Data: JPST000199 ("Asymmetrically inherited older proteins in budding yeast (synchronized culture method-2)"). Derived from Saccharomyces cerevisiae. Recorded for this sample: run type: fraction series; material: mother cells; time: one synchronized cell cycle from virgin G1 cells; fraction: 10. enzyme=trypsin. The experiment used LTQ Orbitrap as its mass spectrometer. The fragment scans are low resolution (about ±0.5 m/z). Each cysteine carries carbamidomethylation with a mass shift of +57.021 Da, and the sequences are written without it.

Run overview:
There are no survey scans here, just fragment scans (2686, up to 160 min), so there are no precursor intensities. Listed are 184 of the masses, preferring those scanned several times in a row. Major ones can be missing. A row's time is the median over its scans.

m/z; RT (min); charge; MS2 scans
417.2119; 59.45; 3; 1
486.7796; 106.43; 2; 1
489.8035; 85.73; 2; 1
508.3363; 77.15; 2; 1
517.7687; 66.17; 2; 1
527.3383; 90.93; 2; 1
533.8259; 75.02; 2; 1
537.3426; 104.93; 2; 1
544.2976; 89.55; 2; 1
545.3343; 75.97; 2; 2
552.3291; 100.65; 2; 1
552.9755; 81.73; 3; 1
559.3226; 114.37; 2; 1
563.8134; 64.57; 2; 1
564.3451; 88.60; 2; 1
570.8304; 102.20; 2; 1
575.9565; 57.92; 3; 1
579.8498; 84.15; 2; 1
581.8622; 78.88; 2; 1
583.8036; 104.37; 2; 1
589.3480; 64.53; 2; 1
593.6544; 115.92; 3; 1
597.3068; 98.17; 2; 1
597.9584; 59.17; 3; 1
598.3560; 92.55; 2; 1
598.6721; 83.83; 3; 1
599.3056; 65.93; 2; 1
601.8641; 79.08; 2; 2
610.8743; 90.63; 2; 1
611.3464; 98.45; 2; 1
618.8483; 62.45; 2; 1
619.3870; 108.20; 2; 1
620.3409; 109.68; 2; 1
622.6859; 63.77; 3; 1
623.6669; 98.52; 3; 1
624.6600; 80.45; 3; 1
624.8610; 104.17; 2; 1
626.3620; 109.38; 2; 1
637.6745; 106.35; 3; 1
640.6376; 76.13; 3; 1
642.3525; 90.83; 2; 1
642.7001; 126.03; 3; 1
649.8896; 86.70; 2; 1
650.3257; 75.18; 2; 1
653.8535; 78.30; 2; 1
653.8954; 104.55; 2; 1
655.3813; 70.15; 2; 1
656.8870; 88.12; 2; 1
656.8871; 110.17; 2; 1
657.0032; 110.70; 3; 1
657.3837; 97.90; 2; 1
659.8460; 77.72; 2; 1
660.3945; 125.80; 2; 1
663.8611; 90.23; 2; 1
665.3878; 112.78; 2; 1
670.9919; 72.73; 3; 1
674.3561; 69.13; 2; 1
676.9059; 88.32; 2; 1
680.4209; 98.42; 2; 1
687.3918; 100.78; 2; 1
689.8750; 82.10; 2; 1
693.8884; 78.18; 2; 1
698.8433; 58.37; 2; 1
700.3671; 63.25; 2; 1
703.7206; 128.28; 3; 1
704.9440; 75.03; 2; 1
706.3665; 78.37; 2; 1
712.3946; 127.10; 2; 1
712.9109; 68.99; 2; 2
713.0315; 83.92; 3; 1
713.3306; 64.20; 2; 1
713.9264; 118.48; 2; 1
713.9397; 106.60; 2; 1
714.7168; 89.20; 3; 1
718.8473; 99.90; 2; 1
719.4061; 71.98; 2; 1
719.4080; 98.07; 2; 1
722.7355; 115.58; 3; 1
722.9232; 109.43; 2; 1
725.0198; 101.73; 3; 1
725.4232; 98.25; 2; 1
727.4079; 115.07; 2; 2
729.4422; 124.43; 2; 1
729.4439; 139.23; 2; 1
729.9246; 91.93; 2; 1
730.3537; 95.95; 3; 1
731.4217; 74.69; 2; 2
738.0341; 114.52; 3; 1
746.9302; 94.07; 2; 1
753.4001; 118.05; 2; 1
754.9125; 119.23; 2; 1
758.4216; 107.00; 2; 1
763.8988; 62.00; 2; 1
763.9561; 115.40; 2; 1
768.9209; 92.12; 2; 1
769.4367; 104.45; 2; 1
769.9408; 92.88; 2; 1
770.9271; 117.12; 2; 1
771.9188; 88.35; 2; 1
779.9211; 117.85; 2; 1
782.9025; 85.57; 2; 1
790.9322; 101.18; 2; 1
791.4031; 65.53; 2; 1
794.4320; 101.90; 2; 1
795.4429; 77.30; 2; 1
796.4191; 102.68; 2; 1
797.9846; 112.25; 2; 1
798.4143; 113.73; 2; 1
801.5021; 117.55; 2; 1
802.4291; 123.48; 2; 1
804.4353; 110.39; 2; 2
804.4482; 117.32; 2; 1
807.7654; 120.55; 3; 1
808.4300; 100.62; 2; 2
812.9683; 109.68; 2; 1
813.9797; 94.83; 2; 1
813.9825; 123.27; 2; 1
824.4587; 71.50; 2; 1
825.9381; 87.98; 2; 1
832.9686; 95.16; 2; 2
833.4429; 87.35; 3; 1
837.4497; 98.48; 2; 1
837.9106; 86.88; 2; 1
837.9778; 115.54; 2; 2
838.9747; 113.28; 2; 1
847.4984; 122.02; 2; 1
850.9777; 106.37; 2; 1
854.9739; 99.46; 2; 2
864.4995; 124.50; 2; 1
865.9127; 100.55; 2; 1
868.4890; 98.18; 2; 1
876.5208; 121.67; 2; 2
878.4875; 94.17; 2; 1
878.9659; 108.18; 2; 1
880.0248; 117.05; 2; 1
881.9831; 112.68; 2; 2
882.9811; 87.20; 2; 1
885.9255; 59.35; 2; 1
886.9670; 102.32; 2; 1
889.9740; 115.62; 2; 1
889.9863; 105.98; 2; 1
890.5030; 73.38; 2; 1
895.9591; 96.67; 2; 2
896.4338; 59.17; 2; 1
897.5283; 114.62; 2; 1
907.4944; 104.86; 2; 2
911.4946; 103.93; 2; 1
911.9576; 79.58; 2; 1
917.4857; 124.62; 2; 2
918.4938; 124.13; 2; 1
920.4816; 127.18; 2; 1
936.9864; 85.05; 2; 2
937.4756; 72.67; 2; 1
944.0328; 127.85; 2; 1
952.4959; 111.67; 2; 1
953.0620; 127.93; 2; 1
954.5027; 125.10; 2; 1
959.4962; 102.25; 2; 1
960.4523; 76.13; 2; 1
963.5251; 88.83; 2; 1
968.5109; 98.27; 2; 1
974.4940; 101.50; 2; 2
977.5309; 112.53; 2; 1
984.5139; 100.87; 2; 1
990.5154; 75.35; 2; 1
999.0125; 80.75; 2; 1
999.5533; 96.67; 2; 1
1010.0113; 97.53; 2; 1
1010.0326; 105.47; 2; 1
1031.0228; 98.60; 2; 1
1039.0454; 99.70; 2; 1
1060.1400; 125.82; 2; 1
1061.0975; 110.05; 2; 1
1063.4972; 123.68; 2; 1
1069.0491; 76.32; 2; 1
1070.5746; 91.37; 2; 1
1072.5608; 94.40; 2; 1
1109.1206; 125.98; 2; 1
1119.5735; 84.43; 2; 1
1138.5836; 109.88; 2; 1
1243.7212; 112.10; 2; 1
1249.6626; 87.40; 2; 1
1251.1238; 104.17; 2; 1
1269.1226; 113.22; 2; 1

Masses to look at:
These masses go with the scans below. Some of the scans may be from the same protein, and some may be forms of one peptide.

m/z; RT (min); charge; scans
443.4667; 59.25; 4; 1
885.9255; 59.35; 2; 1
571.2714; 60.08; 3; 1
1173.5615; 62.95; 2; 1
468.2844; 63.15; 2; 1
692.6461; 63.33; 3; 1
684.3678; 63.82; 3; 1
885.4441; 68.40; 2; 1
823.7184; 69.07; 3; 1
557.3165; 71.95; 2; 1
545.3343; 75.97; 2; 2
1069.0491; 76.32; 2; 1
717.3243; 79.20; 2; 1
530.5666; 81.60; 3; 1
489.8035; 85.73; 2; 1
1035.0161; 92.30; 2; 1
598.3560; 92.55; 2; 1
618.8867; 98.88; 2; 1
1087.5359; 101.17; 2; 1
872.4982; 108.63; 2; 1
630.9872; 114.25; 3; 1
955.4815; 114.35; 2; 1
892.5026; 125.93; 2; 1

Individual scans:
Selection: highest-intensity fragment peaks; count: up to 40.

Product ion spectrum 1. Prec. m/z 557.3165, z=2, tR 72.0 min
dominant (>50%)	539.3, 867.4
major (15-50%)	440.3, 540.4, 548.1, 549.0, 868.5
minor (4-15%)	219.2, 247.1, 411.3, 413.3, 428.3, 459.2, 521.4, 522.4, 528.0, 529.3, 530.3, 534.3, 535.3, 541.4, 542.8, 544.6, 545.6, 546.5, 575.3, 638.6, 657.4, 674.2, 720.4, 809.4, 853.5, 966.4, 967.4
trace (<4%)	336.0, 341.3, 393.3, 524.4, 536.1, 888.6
Explained peaks:
440.3	y4
539.3	y5
867.4	y8
966.4	y9
247.1	b2
575.3	b5
674.2	b6
459.2	b4-NH3
657.4	b6-NH3
219.2	a2
548.1	prec-H2O^2
540.4	y5 M+1
868.5	y8 M+1
Peptide: FVDNVVSLSK(+6.02) (0.99)
Source protein: Protein phosphatase 2C homolog 7, mitochondrial (PTC7, P38797)

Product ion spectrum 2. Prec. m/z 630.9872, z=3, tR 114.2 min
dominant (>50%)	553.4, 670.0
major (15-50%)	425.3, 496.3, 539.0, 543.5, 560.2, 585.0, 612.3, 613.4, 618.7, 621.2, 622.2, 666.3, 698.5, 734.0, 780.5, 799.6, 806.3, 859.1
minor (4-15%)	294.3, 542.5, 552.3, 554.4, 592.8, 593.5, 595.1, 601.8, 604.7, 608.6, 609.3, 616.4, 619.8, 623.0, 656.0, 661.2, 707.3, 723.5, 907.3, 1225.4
Explained peaks:
666.3	y5
907.3	y8
670.0	y12^2
734.0	y13^2
425.3	b4
553.4	b5
1225.4	b12
613.4	b12^2
859.1	b16^2
612.3	a6
554.4	b5 M+1
Peptide: SVHTQSGRMGPSEPKHR (0.85)
Source protein: Uncharacterized protein YML020W (YML020W, Q03722)

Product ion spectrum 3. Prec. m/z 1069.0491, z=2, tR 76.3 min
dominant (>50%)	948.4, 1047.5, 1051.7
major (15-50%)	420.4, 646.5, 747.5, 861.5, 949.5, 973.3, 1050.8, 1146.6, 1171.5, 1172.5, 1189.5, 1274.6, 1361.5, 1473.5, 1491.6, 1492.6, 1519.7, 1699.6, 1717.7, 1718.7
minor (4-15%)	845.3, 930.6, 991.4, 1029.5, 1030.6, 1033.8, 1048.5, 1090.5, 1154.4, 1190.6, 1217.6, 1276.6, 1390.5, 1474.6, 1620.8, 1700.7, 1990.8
Explained peaks:
420.4	y4
646.5	y6
747.5	y7
861.5	y8
948.4	y9
1047.5	y10
1146.6	y11
1217.6	y12
1274.6	y13
1361.5	y14
1519.7	y16
1620.8	y17
991.4	b11
1090.5	b12
1189.5	b13
1276.6	b14
1390.5	b15
1491.6	b16
1717.7	b18
1029.5	y10-H2O
845.3	b9-H2O
973.3	b11-H2O
1171.5	b13-H2O
1473.5	b16-H2O
1699.6	b18-H2O
949.5	y9 M+1
1048.5	y10 M+1
1190.6	b13 M+1
1492.6	b16 M+1
1718.7	b18 M+1
Peptide: SIMNATGTSGAVVSNTPEPGLK(+6.02) (0.99)
Source protein: Phosphopantothenoylcysteine decarboxylase subunit SIS2 (SIS2, P36024)

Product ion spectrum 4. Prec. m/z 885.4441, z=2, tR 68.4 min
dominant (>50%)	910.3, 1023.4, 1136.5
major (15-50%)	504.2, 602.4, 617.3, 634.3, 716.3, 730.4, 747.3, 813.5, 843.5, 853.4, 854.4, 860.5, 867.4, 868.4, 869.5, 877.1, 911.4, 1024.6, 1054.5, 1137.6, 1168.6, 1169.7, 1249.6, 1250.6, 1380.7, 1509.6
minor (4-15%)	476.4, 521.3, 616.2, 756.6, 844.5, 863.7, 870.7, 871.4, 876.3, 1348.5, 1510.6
Explained peaks:
602.4	y5
716.3	y6
853.4	y7
910.3	y8
1023.4	y9
1136.5	y10
1249.6	y11
756.6	y13^2
813.5	y14^2
521.3	b5
634.3	b6
747.3	b7
860.5	b8
1054.5	b10
1168.6	b11
1380.7	b13
1509.6	b14
504.2	b5-NH3
616.2	b6-H2O
617.3	b6-NH3
730.4	b7-NH3
843.5	b8-NH3
876.3	prec-H2O^2
844.5	b8-NH3 M+1
854.4	y7 M+1
911.4	y8 M+1
1024.6	y9 M+1
1137.6	y10 M+1
1169.7	b11 M+1
1250.6	y11 M+1
1510.6	b14 M+1
Peptide: SGNYVIIIGHNPDENK (0.99)
Source protein: Large ribosomal subunit protein uL2B (RPL2B, P0CX46)

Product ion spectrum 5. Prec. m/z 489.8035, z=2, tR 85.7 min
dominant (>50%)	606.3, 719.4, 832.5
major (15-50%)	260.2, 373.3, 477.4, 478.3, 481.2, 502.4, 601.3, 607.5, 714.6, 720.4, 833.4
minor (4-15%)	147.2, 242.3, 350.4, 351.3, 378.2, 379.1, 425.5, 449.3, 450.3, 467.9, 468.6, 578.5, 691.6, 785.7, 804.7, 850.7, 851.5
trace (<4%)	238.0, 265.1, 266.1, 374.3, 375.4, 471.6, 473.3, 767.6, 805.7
Explained peaks:
147.2	y1
260.2	y2
373.3	y3
606.3	b5
719.4	b6
832.5	b7
481.2	prec-H2O^2
374.3	y3 M+1
607.5	b5 M+1
720.4	b6 M+1
833.4	b7 M+1
Peptide: VSYQKLLK (0.95)
Source protein: Pre-mRNA-splicing factor 8 (PRP8, P33334)

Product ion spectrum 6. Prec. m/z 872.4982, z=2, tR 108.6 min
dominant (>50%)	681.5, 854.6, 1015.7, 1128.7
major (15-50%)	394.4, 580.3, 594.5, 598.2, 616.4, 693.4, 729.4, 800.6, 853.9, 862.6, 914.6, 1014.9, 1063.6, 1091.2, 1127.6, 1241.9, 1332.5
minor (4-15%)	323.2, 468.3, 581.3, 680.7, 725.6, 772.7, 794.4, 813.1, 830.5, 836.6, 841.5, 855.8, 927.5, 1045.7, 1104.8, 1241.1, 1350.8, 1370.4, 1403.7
Explained peaks:
914.6	y7
1350.8	y11
323.2	b3
394.4	b4
830.5	b8
725.6	b7-H2O
Peptide: KHGAVHLSTYLKVYK (0.90)
Source protein: Large ribosomal subunit protein eL21A (RPL21A, Q02753)

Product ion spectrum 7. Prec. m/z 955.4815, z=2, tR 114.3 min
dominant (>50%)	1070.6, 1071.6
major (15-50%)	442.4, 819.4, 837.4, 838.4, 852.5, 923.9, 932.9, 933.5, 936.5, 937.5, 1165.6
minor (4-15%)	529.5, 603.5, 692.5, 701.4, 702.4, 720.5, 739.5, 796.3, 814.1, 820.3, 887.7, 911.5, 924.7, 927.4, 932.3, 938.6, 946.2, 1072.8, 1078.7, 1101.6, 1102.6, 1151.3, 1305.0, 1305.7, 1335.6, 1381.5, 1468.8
Explained peaks:
442.4	y4
529.5	y5
692.5	y6
852.5	y7
1078.7	y9
1165.6	y10
1335.6	y12
1381.5	b12
1468.8	b13
Peptide: TCAELGLSIICYSPLGR (0.90)
Source protein: Putative pyridoxal reductase (YPR127W, Q06494)

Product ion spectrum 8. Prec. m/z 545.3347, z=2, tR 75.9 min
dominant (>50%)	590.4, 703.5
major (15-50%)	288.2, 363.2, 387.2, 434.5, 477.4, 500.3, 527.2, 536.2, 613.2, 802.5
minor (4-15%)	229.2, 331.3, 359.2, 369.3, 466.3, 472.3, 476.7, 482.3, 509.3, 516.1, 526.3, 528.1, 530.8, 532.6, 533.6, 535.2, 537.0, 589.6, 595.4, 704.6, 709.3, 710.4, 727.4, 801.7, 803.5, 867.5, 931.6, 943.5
Explained peaks:
363.2	y3
477.4	y4
590.4	y5
703.5	y6
802.5	y7
931.6	y8
466.3	y8^2
288.2	b3
387.2	b4
500.3	b5
613.2	b6
727.4	b7
369.3	b4-H2O
482.3	b5-H2O
595.4	b6-H2O
709.3	b7-H2O
359.2	a4
472.3	a5
536.2	prec-H2O^2
704.6	y6 M+1
803.5	y7 M+1
Peptide: TGEVIINPLK(+6.02) (0.99)
Source protein: Valine--tRNA ligase, mitochondrial (VAS1, P07806)

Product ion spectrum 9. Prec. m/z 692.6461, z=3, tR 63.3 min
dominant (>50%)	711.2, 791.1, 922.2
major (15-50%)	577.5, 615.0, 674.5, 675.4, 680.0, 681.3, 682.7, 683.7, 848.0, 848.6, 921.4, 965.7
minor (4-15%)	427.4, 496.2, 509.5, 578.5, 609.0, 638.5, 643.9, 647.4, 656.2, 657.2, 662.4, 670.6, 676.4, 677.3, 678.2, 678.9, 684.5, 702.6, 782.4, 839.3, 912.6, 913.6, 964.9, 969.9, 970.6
Explained peaks:
509.5	y4
427.4	y7^2
662.4	y11^2
711.2	y12^2
791.1	y13^2
848.0	y14^2
921.4	y15^2
615.0	y15^3
964.9	y16^2
496.2	b4
656.2	b5
965.7	b16^2
912.6	y15-H2O^2
Peptide: FSFNCPNQIDNDDPHKK (0.99)
Source protein: Putative glycosyltransferase HOC1 (HOC1, P47124)

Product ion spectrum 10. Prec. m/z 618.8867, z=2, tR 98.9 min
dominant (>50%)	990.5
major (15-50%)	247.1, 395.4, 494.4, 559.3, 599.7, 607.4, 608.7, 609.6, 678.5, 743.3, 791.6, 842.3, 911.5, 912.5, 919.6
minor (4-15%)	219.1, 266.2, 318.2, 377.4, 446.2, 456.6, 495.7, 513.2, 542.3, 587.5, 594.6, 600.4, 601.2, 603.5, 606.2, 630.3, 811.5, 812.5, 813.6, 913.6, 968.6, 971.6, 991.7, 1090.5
Explained peaks:
266.2	y2
395.4	y3
494.4	y4
607.4	y5
678.5	y6
791.6	y7
919.6	y8
990.5	y9
495.7	y9^2
247.1	b2
318.2	b3
446.2	b4
559.3	b5
630.3	b6
743.3	b7
842.3	b8
971.6	b9
377.4	y3-H2O
542.3	b5-NH3
219.1	a2
609.6	prec-H2O^2
991.7	y9 M+1
Peptide: FVAQIAIVELK(+6.02) (0.99)
Source protein: Eukaryotic peptide chain release factor GTP-binding subunit (SUP35, P05453)

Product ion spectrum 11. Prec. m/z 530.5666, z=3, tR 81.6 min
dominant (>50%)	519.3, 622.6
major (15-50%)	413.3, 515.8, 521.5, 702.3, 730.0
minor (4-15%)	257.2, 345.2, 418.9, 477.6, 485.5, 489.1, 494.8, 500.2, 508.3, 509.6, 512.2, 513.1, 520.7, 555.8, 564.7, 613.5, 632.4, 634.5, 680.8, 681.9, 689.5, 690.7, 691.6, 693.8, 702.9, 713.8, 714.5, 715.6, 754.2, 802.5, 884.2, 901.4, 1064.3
Explained peaks:
413.3	y3
689.5	y5
345.2	y5^2
418.9	y6^2
500.2	y7^2
564.7	y8^2
622.6	y9^2
702.3	y10^2
754.2	b5
901.4	b6
1064.3	b7
508.3	y4-H2O
555.8	y8-H2O^2
Peptide: WCDEYFYITHR (0.99)
Source protein: Oxygen-dependent coproporphyrinogen-III oxidase (HEM13, P11353)

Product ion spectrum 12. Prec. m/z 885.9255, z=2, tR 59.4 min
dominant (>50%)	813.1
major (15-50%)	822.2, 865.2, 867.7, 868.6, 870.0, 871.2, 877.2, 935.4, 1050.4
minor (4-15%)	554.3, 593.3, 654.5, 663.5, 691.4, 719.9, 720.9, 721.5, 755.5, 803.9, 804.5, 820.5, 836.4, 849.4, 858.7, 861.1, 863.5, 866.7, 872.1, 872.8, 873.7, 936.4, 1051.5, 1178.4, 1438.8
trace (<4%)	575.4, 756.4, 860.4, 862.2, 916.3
Explained peaks:
593.3	y5
721.5	y6
836.4	y7
554.3	b4
691.4	b5
820.5	b6
935.4	b7
1050.4	b8
1178.4	b9
1438.8	b11
719.9	b11^2
813.1	b13^2
575.4	y5-H2O
654.5	b10-H2O^2
755.5	b12^2 or y12-H2O^2
877.2	prec-H2O^2
936.4	b7 M+1
1051.5	b8 M+1
Peptide: RSYFHEDDKFIADK (0.99)
Source protein: Triosephosphate isomerase (TPI1, P00942)

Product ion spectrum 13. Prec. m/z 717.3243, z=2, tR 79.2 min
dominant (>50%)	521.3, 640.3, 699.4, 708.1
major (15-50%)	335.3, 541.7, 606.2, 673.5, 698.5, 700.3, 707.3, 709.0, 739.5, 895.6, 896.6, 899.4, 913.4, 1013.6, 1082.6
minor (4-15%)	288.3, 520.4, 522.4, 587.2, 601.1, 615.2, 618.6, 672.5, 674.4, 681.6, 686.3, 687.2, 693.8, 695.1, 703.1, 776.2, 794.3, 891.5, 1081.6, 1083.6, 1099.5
Explained peaks:
640.3	y4
739.5	y5
899.4	y6
1013.6	y7
615.2	y9^2
695.1	b6
794.3	b7
776.2	b7-H2O
708.1	prec-H2O^2
Peptide: FGSENCVLWCR(+6.02) (0.99)
Source protein: Epsin-2 (ENT2, Q05785) (or a close relative)

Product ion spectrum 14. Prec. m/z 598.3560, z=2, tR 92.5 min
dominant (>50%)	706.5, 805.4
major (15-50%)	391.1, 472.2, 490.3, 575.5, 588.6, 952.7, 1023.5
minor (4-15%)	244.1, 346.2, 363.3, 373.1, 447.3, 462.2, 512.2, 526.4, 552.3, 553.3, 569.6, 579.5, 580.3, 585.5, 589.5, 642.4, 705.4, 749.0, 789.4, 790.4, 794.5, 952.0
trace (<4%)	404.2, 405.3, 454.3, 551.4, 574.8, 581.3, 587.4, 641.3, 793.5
Explained peaks:
952.7	y9
244.1	b2 or y2
Peptide: QDLIPSIGKPK (0.90)
Source protein: Putative pyridoxal kinase BUD17 (BUD17, P53727)

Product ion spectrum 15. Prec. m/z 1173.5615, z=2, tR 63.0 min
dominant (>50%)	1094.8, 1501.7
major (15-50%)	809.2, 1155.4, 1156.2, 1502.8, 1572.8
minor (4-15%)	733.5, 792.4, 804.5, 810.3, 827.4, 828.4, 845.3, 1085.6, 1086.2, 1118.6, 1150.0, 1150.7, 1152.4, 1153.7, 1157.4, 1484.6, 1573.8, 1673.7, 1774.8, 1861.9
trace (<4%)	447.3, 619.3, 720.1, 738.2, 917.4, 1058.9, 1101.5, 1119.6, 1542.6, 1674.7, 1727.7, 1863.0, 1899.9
Explained peaks:
447.3	y4
619.3	y6
733.5	y7
804.5	y8
917.4	y9
1118.6	y11
1501.7	y15
1572.8	y16
1673.7	y17
1774.8	y18
1861.9	y19
1094.8	y22^2
845.3	b9
1542.6	b16
1727.7	b18
1899.9	b20
1101.5	y11-NH3
1484.6	y15-NH3
1085.6	y22-H2O^2
827.4	b9-H2O
1119.6	y11 M+1
1502.8	y15 M+1
1573.8	y16 M+1
1674.7	y17 M+1
1863.0	y19 M+1
Peptide: SAPNDSTTAPTNASNIANTASVNK (0.99)
Source protein: ATF/CREB activator 2 (CST6, P40535)

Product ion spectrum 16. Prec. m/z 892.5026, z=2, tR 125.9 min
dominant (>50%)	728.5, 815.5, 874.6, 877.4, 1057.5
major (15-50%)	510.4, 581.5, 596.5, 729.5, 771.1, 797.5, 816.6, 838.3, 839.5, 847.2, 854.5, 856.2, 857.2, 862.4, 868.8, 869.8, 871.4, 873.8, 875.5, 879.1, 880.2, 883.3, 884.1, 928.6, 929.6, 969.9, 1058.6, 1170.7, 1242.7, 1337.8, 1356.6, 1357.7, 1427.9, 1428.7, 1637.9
Explained peaks:
510.4	y4
581.5	y5
728.5	y6
815.5	y7
928.6	y8
1057.5	y9
1170.7	y10
1356.6	y12
1427.9	y13
771.1	y14^2
1637.9	b16
596.5	b7-H2O
838.3	b9-H2O
797.5	y7-H2O or y15-H2O^2
883.3	prec-H2O^2
729.5	y6 M+1
816.6	y7 M+1
929.6	y8 M+1
1058.6	y9 M+1
1357.7	y12 M+1
1428.7	y13 M+1
Peptide: ATAIADALELSFALIHK (0.99)
Source protein: Ribose-phosphate pyrophosphokinase 5 (PRS5, Q12265)

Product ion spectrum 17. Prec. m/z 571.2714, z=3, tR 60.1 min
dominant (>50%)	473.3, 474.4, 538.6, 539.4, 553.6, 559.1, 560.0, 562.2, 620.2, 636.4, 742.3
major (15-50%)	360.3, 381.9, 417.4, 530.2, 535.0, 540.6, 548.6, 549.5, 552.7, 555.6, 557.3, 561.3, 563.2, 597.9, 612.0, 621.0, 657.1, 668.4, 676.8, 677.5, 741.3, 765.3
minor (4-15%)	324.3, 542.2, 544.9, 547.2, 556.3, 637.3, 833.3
Explained peaks:
360.3	y3
473.3	y4
636.4	y5
765.3	y6
324.3	b5^2
381.9	b6^2
833.3	b7
417.4	b7^2
538.6	b9^2
620.2	b10^2
676.8	b11^2
741.3	b12^2
637.3	y5 M+1
Peptide: HQHIMDANEYIQGR (0.99)
Source protein: Protein transport protein SEC1 (SEC1, P30619)

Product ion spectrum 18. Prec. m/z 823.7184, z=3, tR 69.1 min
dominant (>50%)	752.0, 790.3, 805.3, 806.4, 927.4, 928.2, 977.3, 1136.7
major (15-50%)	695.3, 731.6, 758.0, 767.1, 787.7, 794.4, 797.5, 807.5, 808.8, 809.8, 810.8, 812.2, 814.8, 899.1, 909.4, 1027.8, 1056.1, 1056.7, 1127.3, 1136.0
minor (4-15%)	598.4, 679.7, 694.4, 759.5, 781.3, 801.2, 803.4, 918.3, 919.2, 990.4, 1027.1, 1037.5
Explained peaks:
794.4	y6
909.4	y7
1037.5	y8
1136.7	y9
731.6	y12^2
767.1	y13^2
899.1	y15^2
927.4	y16^2
977.3	y17^2
1027.8	y18^2
1056.1	y19^2
1136.0	y20^2
790.3	y21^3
781.3	b15^2
598.4	b6-H2O
Peptide: TPCGTVGYTAPEVVKDEHYSMK (0.99)
Source protein: Serine/threonine-protein kinase RCK2 (RCK2, P38623)

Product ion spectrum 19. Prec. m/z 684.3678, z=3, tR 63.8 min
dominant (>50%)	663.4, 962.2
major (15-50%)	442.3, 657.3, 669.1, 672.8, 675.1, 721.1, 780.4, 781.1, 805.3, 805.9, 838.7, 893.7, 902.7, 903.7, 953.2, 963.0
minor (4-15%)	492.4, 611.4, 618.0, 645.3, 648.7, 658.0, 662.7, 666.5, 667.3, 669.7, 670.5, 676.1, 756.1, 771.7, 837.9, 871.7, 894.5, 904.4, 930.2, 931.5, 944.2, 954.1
Explained peaks:
931.5	y8
675.1	b14^2
902.7	b18^2
953.2	b19^2
944.2	b19-H2O^2
Peptide: ASSITSGTSTINDLQTLITK (0.60)
Source protein: Protein IVY1 (IVY1, Q04934), if the peptide is right

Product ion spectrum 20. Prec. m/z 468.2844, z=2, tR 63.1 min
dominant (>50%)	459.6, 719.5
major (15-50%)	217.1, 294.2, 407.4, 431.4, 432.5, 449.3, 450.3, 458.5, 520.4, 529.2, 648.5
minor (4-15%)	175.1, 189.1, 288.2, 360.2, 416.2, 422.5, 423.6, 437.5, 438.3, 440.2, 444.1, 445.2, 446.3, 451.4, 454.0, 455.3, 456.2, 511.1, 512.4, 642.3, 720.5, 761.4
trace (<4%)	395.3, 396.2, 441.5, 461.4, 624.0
Explained peaks:
294.2	y2
407.4	y3
520.4	y4
648.5	y5
719.5	y6
360.2	y6^2
217.1	b2
288.2	b3
416.2	b4
529.2	b5
642.3	b6
189.1	a2
459.6	prec-H2O^2
720.5	y6 M+1
Peptide: SEAQIILR(+6.02) (0.99)
Source protein: NADPH-dependent alpha-keto amide reductase (YDL124W, Q07551)

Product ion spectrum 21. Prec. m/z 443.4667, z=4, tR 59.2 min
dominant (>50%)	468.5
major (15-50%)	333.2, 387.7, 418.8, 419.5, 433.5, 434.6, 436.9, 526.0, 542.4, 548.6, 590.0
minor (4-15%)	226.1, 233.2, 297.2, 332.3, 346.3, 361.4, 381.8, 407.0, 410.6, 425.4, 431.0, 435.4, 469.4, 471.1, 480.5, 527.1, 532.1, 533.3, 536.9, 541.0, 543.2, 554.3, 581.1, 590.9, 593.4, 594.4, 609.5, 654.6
Explained peaks:
333.2	y3
593.4	y5
297.2	y5^2
418.8	y7^2
541.0	y9^2
609.5	y10^2
554.3	b4
346.3	b5^2
468.5	b7^2
526.0	b8^2
590.0	b9^2
542.4	b13^3
226.1	b2-H2O
594.4	y5 M+1
Peptide: RSYFHEDDKFIADK (0.99)
Source protein: Triosephosphate isomerase (TPI1, P00942)

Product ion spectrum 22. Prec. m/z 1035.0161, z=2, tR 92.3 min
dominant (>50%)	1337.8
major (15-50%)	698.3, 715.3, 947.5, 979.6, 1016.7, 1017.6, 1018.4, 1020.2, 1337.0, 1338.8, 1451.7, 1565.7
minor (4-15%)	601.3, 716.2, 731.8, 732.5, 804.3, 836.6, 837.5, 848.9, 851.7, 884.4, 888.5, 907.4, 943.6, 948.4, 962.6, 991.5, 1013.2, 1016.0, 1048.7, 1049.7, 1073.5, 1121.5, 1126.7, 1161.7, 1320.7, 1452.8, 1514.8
Explained peaks:
851.7	y7
979.6	y8
1126.7	y9
1337.8	y11
1451.7	y12
1565.7	y13
848.9	y14^2
884.4	y15^2
732.5	b7
943.6	b9
962.6	y8-NH3
1320.7	y11-NH3
601.3	b6-NH3
715.3	b7-NH3
1073.5	b10-NH3
716.2	b7-NH3 M+1
1338.8	y11 M+1
1452.8	y12 M+1
Peptide: MGIAMNNPNFQNEQTILK(+6.02) (0.90)
Source protein: Protein PAM1 (PAM1, P37304)

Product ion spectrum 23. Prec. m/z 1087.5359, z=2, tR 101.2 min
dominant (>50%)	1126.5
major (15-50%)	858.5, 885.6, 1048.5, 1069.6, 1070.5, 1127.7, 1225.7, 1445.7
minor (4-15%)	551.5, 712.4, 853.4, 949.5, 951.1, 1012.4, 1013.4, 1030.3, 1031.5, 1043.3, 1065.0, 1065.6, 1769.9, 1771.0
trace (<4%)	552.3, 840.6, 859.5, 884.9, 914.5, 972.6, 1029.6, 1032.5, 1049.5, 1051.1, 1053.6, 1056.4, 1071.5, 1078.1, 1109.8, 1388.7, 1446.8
Explained peaks:
972.6	y8
1029.6	y9
1126.5	y10
1225.7	y11
1445.7	y13
1769.9	y16
885.6	y16^2
951.1	y17^2
949.5	b9
1048.5	b10
1012.4	y9-NH3
712.4	b7-NH3
1031.5	b10-NH3
1032.5	b10-NH3 M+1
1049.5	b10 M+1
1127.7	y10 M+1
1446.8	y13 M+1
1771.0	y16 M+1
Peptide: SSVMPNIGYVPGLTNNEYGR(+6.02) (0.90)
Source protein: Protein PAM1 (PAM1, P37304)

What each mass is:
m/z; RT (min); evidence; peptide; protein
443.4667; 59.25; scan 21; RSYFHEDDKFIADK; TPI1
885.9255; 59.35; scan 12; RSYFHEDDKFIADK; TPI1
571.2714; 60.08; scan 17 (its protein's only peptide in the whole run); HQHIMDANEYIQGR; SEC1 (rests on one peptide)
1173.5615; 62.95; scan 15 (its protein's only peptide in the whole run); SAPNDSTTAPTNASNIANTASVNK; CST6 (rests on one peptide)
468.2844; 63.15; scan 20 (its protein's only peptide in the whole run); SEAQIILR(+6.02); YDL124W (rests on one peptide)
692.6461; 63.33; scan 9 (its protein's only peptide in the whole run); FSFNCPNQIDNDDPHKK; HOC1 (rests on one peptide)
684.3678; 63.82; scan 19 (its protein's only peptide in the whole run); ASSITSGTSTINDLQTLITK (uncertain); IVY1, if the peptide is right (rests on one peptide)
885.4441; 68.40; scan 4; SGNYVIIIGHNPDENK; RPL2B
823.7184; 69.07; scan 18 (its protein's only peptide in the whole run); TPCGTVGYTAPEVVKDEHYSMK; RCK2 (rests on one peptide)
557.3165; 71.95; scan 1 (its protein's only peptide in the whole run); FVDNVVSLSK(+6.02); PTC7 (rests on one peptide)
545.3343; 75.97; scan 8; TGEVIINPLK(+6.02); VAS1
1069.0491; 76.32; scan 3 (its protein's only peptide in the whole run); SIMNATGTSGAVVSNTPEPGLK(+6.02); SIS2 (rests on one peptide)
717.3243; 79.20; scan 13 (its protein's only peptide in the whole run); FGSENCVLWCR(+6.02); ENT2 (or a close relative) (rests on one peptide)
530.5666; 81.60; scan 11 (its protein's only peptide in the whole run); WCDEYFYITHR; HEM13 (rests on one peptide)
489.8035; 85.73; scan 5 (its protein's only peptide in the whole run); VSYQKLLK; PRP8 (rests on one peptide)
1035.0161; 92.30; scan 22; MGIAMNNPNFQNEQTILK(+6.02); PAM1
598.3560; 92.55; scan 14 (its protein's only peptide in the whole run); QDLIPSIGKPK; BUD17 (rests on one peptide)
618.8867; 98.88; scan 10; FVAQIAIVELK(+6.02); SUP35
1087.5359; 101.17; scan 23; SSVMPNIGYVPGLTNNEYGR(+6.02); PAM1
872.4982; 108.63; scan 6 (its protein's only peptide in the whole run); KHGAVHLSTYLKVYK; RPL21A (rests on one peptide)
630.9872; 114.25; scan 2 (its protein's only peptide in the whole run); SVHTQSGRMGPSEPKHR; YML020W (rests on one peptide)
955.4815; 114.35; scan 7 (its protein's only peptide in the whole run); TCAELGLSIICYSPLGR; YPR127W (rests on one peptide)
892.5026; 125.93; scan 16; ATAIADALELSFALIHK; PRS5

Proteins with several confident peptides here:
- Scans 22 and 23: 2 peptides of Protein PAM1 (PAM1, P37304). These scans cover residues 263-280 and 624-643 of its 830 residues.